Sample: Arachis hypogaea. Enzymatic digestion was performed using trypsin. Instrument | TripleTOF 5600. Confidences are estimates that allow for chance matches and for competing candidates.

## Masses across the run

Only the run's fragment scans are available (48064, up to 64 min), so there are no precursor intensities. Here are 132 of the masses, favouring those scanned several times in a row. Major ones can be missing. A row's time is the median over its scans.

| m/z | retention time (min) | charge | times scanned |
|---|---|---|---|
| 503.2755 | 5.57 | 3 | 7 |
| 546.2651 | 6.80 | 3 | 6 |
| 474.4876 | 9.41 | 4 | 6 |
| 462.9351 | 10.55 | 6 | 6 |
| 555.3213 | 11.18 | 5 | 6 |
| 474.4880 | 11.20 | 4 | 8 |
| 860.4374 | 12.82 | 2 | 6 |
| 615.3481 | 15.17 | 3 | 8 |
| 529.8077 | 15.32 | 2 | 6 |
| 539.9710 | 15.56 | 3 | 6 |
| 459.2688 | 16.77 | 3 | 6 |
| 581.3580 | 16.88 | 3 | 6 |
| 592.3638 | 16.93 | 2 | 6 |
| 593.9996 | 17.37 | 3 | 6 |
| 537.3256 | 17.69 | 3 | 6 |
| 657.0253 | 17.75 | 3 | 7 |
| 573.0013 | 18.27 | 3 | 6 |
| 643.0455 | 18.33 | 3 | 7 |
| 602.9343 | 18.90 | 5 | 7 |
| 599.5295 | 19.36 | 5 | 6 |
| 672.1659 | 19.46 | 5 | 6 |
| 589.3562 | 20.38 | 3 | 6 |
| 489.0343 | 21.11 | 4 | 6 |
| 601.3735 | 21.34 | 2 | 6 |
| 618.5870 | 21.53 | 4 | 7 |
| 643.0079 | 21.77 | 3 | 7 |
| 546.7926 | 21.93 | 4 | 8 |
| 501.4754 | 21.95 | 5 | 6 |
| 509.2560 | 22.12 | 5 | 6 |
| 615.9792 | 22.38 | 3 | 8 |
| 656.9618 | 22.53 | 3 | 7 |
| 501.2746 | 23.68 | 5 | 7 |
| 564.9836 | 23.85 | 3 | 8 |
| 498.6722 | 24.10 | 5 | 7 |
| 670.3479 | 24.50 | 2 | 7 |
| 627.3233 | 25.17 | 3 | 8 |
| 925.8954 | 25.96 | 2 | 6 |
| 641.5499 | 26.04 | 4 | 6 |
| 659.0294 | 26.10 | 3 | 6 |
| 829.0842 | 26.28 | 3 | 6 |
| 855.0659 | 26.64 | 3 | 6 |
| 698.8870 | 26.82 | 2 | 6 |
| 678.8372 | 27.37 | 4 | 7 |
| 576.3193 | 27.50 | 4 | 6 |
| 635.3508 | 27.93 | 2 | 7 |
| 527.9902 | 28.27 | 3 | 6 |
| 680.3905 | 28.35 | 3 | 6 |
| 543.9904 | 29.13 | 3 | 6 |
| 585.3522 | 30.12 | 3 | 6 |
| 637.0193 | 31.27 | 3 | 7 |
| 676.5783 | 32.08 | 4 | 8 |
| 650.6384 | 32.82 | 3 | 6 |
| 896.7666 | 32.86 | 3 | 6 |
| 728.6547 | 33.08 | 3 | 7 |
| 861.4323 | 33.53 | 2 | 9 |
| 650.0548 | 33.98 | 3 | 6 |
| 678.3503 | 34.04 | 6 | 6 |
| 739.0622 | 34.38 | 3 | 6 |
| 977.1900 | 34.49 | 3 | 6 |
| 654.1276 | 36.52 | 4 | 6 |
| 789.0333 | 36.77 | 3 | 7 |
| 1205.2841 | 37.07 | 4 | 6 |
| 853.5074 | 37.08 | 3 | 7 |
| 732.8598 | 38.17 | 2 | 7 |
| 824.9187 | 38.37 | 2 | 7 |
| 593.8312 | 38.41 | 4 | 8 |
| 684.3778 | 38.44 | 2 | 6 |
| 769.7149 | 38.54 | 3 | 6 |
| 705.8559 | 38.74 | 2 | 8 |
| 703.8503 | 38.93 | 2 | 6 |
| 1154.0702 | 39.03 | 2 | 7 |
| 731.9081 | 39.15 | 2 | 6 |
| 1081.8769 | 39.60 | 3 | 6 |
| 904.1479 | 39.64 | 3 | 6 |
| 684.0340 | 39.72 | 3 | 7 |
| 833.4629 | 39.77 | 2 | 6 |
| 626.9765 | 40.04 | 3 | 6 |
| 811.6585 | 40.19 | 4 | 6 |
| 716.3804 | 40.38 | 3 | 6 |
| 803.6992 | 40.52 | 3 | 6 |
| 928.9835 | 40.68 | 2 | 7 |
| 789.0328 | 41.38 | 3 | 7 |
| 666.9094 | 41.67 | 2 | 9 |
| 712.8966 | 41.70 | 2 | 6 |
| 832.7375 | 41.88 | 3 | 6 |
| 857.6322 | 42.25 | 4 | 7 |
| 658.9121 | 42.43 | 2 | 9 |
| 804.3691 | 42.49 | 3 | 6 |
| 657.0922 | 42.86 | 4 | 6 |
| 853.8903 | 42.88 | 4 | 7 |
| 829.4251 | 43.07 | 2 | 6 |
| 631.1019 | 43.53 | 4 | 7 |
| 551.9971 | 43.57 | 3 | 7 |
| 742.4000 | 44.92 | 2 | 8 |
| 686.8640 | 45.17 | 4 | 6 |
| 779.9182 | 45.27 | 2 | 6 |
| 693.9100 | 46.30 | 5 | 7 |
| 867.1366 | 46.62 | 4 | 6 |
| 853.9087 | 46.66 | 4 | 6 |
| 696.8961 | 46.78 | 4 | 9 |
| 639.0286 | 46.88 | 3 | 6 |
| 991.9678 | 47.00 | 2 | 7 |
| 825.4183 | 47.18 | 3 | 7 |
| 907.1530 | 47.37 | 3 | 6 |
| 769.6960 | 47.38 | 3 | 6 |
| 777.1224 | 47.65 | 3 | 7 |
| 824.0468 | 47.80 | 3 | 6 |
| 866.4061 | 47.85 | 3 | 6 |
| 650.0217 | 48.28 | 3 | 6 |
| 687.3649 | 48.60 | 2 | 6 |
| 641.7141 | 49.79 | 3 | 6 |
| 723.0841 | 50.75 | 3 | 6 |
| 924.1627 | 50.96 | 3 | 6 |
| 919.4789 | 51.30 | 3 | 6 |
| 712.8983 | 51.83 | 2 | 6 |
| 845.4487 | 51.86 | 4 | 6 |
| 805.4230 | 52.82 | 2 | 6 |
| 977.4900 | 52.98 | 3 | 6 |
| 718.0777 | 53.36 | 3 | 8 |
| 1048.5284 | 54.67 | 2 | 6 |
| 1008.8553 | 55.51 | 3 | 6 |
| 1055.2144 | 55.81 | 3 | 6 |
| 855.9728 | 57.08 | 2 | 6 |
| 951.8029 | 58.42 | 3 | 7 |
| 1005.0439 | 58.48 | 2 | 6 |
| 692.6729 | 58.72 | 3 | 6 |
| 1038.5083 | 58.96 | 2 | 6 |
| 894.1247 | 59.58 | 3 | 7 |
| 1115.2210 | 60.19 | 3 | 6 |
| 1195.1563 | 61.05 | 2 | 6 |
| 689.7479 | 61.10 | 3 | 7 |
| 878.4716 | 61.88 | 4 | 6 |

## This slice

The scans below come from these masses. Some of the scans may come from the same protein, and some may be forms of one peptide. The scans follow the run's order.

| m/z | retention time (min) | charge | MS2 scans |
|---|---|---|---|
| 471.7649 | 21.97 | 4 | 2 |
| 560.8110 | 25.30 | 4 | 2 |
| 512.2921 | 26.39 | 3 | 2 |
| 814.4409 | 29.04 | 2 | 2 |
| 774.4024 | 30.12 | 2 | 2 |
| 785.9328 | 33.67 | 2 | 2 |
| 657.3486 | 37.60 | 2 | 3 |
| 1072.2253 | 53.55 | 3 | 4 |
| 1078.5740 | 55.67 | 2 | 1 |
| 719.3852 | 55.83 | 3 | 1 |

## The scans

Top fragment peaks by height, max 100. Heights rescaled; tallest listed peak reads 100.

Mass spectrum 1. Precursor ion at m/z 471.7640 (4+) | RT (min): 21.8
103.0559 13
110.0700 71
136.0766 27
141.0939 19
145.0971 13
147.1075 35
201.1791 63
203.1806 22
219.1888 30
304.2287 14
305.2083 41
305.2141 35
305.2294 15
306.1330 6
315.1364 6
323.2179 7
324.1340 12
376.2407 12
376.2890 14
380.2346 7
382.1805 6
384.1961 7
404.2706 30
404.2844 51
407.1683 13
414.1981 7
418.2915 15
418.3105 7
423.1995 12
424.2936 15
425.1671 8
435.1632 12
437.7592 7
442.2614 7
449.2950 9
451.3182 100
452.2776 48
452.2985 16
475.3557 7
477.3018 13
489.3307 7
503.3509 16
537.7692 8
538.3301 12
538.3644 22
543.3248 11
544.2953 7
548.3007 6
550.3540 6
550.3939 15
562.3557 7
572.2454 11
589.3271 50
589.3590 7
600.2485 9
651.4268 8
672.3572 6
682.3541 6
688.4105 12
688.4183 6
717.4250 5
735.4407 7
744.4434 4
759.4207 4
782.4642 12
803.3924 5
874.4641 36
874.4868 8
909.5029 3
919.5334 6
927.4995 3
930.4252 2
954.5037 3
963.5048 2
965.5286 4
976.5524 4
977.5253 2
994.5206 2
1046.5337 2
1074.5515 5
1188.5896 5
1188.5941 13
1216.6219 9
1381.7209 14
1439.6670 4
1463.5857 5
Peptide: (itraq8)-VVFEEGHMLSK(itraq8)
P(correct): 99%
Peaks accounted for: imm. H (110.0700), whole tag (305.2141), a1 (376.2890), b1 (404.2844), y1 (451.3182), a2 (475.3557), b2 (503.3509), y7-18^2 (544.2953), y3 (651.4268), y9-18^2 (682.3541), y4 (782.4642), y5 (919.5334), b6 (965.5286), y6 (976.5524), y8-18 (1216.6219), y9 (1381.7209)

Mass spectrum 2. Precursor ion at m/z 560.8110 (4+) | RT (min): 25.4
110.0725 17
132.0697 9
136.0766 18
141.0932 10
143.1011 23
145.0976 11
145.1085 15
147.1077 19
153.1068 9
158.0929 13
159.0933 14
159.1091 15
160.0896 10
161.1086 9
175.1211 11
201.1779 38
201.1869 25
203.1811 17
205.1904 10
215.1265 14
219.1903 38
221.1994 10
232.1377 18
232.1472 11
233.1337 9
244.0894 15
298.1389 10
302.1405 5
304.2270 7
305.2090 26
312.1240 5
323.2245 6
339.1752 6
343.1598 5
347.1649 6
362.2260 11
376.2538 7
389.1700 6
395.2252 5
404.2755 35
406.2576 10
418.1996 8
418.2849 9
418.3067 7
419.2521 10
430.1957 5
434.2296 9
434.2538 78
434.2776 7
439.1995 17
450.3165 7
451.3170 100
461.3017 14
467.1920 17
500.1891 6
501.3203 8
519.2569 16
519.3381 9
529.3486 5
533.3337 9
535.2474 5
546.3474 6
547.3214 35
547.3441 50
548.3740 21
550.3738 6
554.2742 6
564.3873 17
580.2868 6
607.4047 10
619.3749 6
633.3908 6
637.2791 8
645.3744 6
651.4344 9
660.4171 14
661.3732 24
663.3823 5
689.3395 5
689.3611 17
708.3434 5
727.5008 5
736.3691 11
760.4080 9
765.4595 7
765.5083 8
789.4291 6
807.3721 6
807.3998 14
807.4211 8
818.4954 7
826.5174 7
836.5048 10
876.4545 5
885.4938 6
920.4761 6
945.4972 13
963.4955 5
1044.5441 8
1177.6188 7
Peptide: (itraq8)-EINQSSVDQVANSLK(itraq8)
P(correct): 99%
Peaks accounted for: whole tag (305.2090), int VDQ (343.1598), a1 (406.2576), b1 (434.2538), y1 (451.3170), a2 (519.3381), b2 (547.3441), a3 (633.3908), y3 (651.4344), b3 (661.3732), b4 (789.4291), y5-18 (818.4954), y5 (836.5048), b6-18 (945.4972), b6 (963.4955), b7-18 (1044.5441), b8 (1177.6188)

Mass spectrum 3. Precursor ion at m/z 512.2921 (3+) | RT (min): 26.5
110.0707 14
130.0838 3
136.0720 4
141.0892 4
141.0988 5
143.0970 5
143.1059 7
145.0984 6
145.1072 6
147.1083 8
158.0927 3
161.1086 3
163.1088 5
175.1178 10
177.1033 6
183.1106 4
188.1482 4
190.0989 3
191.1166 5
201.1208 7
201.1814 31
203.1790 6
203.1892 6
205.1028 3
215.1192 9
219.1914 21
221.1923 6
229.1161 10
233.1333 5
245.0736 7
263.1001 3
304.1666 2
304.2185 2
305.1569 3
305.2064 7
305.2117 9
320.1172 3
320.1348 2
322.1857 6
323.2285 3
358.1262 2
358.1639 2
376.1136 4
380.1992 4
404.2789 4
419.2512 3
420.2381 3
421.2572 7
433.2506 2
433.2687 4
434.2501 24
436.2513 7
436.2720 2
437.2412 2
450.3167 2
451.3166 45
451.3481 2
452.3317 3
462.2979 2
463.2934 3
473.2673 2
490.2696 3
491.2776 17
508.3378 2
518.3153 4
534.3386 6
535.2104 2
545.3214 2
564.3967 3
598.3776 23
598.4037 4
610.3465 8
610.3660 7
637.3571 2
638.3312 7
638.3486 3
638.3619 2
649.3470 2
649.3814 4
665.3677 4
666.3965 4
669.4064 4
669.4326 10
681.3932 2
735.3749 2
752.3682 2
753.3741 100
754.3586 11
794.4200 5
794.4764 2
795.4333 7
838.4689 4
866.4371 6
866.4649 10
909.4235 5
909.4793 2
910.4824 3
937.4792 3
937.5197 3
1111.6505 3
Peptide: (itraq8)-EGFDIAFK(itraq8)
P(correct): 99%
Peaks accounted for: whole tag (305.2117), b1 (434.2501), y1 (451.3166), b2-18 (473.2673), b2 (491.2776), y2 (598.3776), a3 (610.3465), b3 (638.3486), y3 (669.4326), b4-18 (735.3749), b4 (753.3741), b5 (866.4649), b6 (937.4792)

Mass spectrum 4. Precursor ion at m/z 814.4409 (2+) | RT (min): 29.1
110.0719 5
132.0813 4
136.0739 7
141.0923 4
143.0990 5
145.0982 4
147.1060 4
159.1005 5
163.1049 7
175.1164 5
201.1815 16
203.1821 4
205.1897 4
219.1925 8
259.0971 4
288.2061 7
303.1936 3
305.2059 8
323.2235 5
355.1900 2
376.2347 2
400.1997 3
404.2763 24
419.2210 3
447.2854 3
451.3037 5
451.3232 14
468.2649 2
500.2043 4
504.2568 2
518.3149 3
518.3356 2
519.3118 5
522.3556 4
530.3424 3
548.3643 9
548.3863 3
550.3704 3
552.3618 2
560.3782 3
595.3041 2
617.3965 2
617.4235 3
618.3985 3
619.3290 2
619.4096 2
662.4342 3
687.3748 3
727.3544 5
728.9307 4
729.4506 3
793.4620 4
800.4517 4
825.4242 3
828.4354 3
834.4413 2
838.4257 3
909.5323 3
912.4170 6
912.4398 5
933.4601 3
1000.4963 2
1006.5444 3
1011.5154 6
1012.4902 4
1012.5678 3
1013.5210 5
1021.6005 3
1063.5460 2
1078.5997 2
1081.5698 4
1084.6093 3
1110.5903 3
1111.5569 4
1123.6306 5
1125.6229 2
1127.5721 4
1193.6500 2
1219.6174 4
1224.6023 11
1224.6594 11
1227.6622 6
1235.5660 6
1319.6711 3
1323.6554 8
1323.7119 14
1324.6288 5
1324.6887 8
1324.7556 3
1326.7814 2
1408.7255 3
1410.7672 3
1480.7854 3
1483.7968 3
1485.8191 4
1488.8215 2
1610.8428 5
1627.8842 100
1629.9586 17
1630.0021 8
Peptide: (itraq8)-VNVVGQFYNAGR
P(correct): 90%
Peaks accounted for: imm. Y (136.0739), y1 (175.1164), y4-17 (400.1997), b1 (404.2763), b2 (518.3149), b3 (617.3965), y6 (727.3544), y8 (912.4398), y9 (1011.5154), y10 (1110.5903), b8-18 (1193.6500), y11 (1224.6023), prec (1627.8842)

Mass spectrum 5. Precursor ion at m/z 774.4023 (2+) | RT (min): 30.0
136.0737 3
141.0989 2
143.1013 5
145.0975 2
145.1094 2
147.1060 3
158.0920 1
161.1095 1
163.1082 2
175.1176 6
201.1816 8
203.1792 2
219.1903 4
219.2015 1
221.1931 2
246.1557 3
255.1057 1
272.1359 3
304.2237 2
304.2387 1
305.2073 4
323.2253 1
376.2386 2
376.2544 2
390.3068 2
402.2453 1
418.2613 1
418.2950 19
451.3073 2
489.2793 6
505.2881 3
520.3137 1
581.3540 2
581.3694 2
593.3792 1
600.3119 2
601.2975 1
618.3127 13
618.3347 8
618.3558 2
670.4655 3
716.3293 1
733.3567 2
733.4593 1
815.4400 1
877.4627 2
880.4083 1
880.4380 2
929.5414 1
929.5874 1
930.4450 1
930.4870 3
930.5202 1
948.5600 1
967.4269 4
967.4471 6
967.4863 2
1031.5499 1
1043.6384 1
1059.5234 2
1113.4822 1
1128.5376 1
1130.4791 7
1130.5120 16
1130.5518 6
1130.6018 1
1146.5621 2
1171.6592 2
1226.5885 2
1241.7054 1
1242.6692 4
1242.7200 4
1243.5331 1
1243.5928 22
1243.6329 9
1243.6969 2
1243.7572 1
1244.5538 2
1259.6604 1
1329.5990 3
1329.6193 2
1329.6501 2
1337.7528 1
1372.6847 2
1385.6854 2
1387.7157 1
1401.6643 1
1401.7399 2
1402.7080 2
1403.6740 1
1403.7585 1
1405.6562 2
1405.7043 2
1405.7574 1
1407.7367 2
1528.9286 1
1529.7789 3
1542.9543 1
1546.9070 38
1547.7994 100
Peptide: (itraq8)-LYSFDESLNR
P(correct): 99%
Peaks accounted for: imm. Y (136.0737), y1-17 (158.0920), y1 (175.1176), y2-17 (272.1359), a1 (390.3068), y3 (402.2453), b1 (418.2950), y4 (489.2793), b2 (581.3540), y5-18 (600.3119), y5-17 (601.2975), y5 (618.3127), y6-17 (716.3293), y6 (733.3567), y7 (880.4083), b5 (930.4870), y8 (967.4471), b6 (1059.5234), y9-17 (1113.4822), b7-18 (1128.5376), y9 (1130.5120), b7 (1146.5621), b8 (1259.6604), prec (1547.7994)

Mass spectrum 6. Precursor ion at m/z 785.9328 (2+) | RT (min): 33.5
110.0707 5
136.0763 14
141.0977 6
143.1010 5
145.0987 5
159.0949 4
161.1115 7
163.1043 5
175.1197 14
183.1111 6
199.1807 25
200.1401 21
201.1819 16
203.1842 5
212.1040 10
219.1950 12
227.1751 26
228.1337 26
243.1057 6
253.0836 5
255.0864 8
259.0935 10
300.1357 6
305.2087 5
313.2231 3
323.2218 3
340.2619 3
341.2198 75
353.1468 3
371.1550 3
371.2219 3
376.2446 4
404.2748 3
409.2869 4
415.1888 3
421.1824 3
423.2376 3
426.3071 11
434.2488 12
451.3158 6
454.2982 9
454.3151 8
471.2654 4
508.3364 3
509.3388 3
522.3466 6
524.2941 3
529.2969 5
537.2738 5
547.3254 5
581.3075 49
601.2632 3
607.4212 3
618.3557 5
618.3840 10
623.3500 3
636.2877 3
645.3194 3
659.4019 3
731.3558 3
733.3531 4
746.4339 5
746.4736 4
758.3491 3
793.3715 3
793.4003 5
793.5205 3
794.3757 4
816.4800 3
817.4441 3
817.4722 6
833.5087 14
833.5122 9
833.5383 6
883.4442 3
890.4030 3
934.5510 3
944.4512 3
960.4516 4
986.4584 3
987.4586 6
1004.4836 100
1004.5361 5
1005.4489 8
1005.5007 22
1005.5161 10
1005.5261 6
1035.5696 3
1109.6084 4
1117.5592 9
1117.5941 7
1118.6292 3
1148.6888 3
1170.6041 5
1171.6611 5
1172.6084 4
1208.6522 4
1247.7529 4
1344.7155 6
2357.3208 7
Peptide: ILNIIPNPDGTFTR
P(correct): 99%
Peaks accounted for: y1 (175.1197), a2 (199.1807), b2 (227.1751), a3 (313.2231), b3 (341.2198), int PDGT (371.1550), y3 (423.2376), a4 (426.3071), b4 (454.2982), y5 (581.3075), y7 (793.3715), y8-17 (890.4030), y9-18 (986.4584), y9-17 (987.4586), y9 (1004.4836), y10 (1117.5592), y12 (1344.7155)

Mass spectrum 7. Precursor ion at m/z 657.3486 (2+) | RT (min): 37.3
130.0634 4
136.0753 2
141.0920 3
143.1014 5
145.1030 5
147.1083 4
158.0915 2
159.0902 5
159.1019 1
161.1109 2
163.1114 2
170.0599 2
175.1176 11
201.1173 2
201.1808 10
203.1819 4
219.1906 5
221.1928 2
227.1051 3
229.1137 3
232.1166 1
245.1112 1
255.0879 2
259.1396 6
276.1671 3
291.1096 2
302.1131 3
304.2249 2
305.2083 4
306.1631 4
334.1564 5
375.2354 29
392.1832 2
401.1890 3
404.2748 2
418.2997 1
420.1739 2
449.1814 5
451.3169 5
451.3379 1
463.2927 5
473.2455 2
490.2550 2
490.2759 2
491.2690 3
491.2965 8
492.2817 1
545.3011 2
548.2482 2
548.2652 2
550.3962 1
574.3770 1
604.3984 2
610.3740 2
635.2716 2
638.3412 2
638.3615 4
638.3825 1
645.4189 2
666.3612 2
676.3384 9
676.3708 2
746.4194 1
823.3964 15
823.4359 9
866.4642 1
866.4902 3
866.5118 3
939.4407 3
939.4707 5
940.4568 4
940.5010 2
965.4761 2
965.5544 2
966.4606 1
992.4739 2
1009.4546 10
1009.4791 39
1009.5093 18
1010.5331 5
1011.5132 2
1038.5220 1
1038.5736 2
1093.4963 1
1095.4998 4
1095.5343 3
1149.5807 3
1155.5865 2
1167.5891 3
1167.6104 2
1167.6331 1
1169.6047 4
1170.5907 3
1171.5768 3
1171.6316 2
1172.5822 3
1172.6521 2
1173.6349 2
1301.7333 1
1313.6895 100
Peptide: (itraq8)-WFWDVTR
P(correct): 99%
Peaks accounted for: y1-17 (158.0915), imm. W (159.0902), y1 (175.1176), y2-17 (259.1396), y2 (276.1671), y3 (375.2354), int FWD (449.1814), a1 (463.2927), y4 (490.2550), b1 (491.2965), int FWDV (548.2482), a2 (610.3740), b2 (638.3615), y5 (676.3384), y6 (823.3964), b4 (939.4707), a5 (1010.5331), b5 (1038.5220), prec (1313.6895)

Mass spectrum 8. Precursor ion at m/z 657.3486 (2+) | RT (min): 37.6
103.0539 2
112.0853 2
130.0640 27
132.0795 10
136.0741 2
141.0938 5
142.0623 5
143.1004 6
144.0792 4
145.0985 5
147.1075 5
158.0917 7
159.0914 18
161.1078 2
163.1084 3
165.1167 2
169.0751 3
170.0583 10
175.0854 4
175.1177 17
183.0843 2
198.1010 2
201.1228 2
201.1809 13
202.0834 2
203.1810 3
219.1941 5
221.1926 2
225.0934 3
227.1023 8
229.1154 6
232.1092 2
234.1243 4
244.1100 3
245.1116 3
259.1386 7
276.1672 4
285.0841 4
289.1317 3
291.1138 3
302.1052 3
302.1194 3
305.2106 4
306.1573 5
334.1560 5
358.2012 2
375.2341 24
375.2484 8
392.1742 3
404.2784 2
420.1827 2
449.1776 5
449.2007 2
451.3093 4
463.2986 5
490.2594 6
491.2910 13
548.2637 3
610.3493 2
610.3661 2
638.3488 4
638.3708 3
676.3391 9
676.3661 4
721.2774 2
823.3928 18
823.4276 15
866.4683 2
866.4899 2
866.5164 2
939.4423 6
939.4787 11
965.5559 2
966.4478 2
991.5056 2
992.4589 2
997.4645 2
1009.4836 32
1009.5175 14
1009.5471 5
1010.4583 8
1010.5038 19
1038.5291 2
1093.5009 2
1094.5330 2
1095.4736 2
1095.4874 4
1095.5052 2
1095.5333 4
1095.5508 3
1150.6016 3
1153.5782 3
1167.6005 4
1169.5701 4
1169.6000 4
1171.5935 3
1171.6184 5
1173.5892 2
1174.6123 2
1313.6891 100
The same precursor as scan 7 and at about the same time. The peaks in common include scan 7's b2, b4, b5, y1, y2, y3, y4 and y5.
Peptide: (itraq8)-WFWDVTR
P(correct): 99%
Peaks accounted for: imm. R-17 (112.0853), y1-17 (158.0917), imm. W (159.0914), y1 (175.1177), y2-17 (259.1386), y2 (276.1672), whole tag (305.2106), y3 (375.2341), int FWD (449.1776), a1 (463.2986), y4 (490.2594), b1 (491.2910), a2 (610.3661), b2 (638.3708), y5 (676.3391), b4 (939.4787), b5 (1038.5291), prec (1313.6891)

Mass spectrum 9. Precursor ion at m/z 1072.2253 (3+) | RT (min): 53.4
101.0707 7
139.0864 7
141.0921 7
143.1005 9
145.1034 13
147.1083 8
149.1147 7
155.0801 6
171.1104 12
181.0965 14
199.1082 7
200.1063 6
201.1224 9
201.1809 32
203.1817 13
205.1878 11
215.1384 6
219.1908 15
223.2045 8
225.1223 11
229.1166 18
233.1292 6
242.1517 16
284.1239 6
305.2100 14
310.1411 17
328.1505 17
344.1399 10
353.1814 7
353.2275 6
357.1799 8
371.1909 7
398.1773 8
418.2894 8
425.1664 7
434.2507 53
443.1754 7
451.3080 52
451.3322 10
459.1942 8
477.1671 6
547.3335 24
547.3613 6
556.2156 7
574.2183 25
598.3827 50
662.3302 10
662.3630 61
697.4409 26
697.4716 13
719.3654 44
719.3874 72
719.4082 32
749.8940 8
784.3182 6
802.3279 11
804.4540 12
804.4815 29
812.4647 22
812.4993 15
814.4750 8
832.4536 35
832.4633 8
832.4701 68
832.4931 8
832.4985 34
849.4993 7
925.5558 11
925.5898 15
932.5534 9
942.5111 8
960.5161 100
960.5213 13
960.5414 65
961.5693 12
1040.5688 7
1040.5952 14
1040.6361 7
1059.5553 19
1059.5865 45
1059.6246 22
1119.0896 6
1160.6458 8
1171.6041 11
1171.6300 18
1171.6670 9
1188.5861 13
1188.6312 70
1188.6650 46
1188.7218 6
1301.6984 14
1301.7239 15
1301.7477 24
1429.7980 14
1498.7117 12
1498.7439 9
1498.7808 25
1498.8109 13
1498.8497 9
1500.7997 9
Peptide: (itraq8)-ELDGIQVELQATDPTEMDLDVFK(itraq8)
P(correct): 99%
Peaks accounted for: imm. Q (101.0707), whole tag (305.2100), int PTE (328.1505), int ELQ-18 (353.1814), int ELQ (371.1909), b1 (434.2507), int DPTE (443.1754), b2 (547.3335), int PTEMD (574.2183), y2 (598.3827), b3 (662.3630), b4 (719.3874), y10^2 (749.8940), b5-18 (814.4750), b5 (832.4701), y5 (925.5558), b6-18 (942.5111), b6 (960.5213), y6 (1040.5952), b7 (1059.5865), y17-18^2 (1119.0896), a8 (1160.6458), b8-17 (1171.6041), y7 (1171.6300), b8 (1188.6312), b9 (1301.7239), b10 (1429.7980), y10 (1498.7808), b11 (1500.7997)

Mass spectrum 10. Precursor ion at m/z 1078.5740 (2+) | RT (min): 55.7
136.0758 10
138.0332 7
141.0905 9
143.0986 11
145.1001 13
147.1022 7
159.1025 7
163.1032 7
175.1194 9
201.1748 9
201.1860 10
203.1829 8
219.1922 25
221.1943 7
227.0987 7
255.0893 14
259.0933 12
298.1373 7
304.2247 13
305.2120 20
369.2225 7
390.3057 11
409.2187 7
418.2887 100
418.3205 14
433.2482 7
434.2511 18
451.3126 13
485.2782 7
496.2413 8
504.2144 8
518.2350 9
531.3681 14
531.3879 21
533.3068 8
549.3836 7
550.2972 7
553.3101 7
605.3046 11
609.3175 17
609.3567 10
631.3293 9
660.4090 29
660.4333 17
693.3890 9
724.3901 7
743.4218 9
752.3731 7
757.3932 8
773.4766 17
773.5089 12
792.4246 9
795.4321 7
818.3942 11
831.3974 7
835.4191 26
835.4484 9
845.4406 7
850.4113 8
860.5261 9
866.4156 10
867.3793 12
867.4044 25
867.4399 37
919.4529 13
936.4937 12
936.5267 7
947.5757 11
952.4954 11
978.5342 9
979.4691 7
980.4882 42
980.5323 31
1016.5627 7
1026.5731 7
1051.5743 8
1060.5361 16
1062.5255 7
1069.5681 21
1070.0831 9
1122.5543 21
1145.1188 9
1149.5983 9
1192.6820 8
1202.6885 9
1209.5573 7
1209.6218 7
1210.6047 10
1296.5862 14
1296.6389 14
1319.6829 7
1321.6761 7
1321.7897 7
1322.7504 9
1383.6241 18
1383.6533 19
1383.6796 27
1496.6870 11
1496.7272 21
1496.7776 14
Peptide: (itraq8)-LIELSSSWTPELSSFR
P(correct): 99%
Peaks accounted for: y1 (175.1194), whole tag (305.2120), a1 (390.3057), y3 (409.2187), b1 (418.2887), b2 (531.3879), y10^2 (605.3046), b3 (660.4333), b4 (773.5089), y7-17 (818.3942), y7 (835.4191), b5 (860.5261), y8-17 (919.4529), y8 (936.4937), b6 (947.5757), prec-18^2 (1069.5681), prec-17^2 (1070.0831), y9 (1122.5543), b8-18 (1202.6885), y11 (1296.6389), y12 (1383.6533), y13 (1496.7272)

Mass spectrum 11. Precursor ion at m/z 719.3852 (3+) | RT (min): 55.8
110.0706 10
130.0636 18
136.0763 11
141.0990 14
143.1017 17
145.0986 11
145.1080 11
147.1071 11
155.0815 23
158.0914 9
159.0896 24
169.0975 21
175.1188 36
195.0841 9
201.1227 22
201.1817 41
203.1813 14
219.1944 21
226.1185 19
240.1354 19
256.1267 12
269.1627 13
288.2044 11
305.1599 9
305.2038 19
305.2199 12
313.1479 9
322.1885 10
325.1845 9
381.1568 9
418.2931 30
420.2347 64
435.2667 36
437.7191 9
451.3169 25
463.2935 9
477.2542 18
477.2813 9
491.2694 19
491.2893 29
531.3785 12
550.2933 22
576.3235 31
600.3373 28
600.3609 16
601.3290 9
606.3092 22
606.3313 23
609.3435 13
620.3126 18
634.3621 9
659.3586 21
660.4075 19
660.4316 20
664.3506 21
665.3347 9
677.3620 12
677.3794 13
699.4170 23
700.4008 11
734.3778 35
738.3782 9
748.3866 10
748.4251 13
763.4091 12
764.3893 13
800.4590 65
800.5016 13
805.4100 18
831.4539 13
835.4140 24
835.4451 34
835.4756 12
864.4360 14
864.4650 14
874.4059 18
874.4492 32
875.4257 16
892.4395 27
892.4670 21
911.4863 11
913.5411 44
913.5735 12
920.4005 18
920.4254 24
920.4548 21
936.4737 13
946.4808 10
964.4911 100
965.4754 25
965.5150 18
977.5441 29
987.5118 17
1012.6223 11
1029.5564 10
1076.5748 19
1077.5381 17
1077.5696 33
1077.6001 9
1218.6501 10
Same neutral mass as scan 10, at another charge and at about the same time. The peaks in common include that scan's b1, b2, b3, y1 and y8.
Peptide: (itraq8)-LIELSSSWTPELSSFR
P(correct): 90%
Peaks accounted for: y1-17 (158.0914), imm. W (159.0896), y1 (175.1188), y2-17 (305.1599), y2 (322.1885), b1 (418.2931), b2 (531.3785), y5 (609.3435), b3 (660.4316), y6 (738.3782), y7 (835.4451), y8 (936.4737)

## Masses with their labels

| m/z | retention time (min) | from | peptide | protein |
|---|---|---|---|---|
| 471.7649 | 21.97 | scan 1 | (itraq8)-VVFEEGHMLSK(itraq8) | Coilin tudor domain-containing protein (A0A445B991) |
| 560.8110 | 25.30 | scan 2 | (itraq8)-EINQSSVDQVANSLK(itraq8) | Protein SIEVE ELEMENT OCCLUSION B (A0A444XQB3) |
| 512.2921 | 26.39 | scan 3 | (itraq8)-EGFDIAFK(itraq8) | Protein SIEVE ELEMENT OCCLUSION B (A0A444XQB3) |
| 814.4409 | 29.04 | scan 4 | (itraq8)-VNVVGQFYNAGR | Alpha/beta hydrolase fold-3 domain-containing protein (A0A444XW04) |
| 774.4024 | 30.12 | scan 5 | (itraq8)-LYSFDESLNR | Protein SIEVE ELEMENT OCCLUSION B (A0A444XQB3) |
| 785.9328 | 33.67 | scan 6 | ILNIIPNPDGTFTR | Alpha/beta hydrolase fold-3 domain-containing protein (A0A444XW04) |
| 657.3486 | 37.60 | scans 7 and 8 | (itraq8)-WFWDVTR | Protein SIEVE ELEMENT OCCLUSION B (A0A444XQB3) |
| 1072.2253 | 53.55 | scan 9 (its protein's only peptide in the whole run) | (itraq8)-ELDGIQVELQATDPTEMDLDVFK(itraq8) | ADF-H domain-containing protein (A0A444ZRA0) (rests on one peptide) |
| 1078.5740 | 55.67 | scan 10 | (itraq8)-LIELSSSWTPELSSFR | Coilin tudor domain-containing protein (A0A445B991) |
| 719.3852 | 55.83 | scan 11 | (itraq8)-LIELSSSWTPELSSFR | Coilin tudor domain-containing protein (A0A445B991) |

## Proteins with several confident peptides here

- Scans 1, 10 and 11: 2 peptides of Coilin tudor domain-containing protein (Ahy_A10g050395, A0A445B991). These scans cover residues 10-20 and 412-427 of its 607 residues.
- Scans 2, 3, 5, 7 and 8: 4 peptides of Protein SIEVE ELEMENT OCCLUSION B (Ahy_B09g097957, A0A444XQB3). These scans cover residues 133-147, 234-243, 446-452 and 590-597 of its 656 residues.
- Scans 4 and 6: 2 peptides of Alpha/beta hydrolase fold-3 domain-containing protein (Ahy_B09g100189, A0A444XW04). These scans cover residues 52-65 and 326-337 of its 359 residues.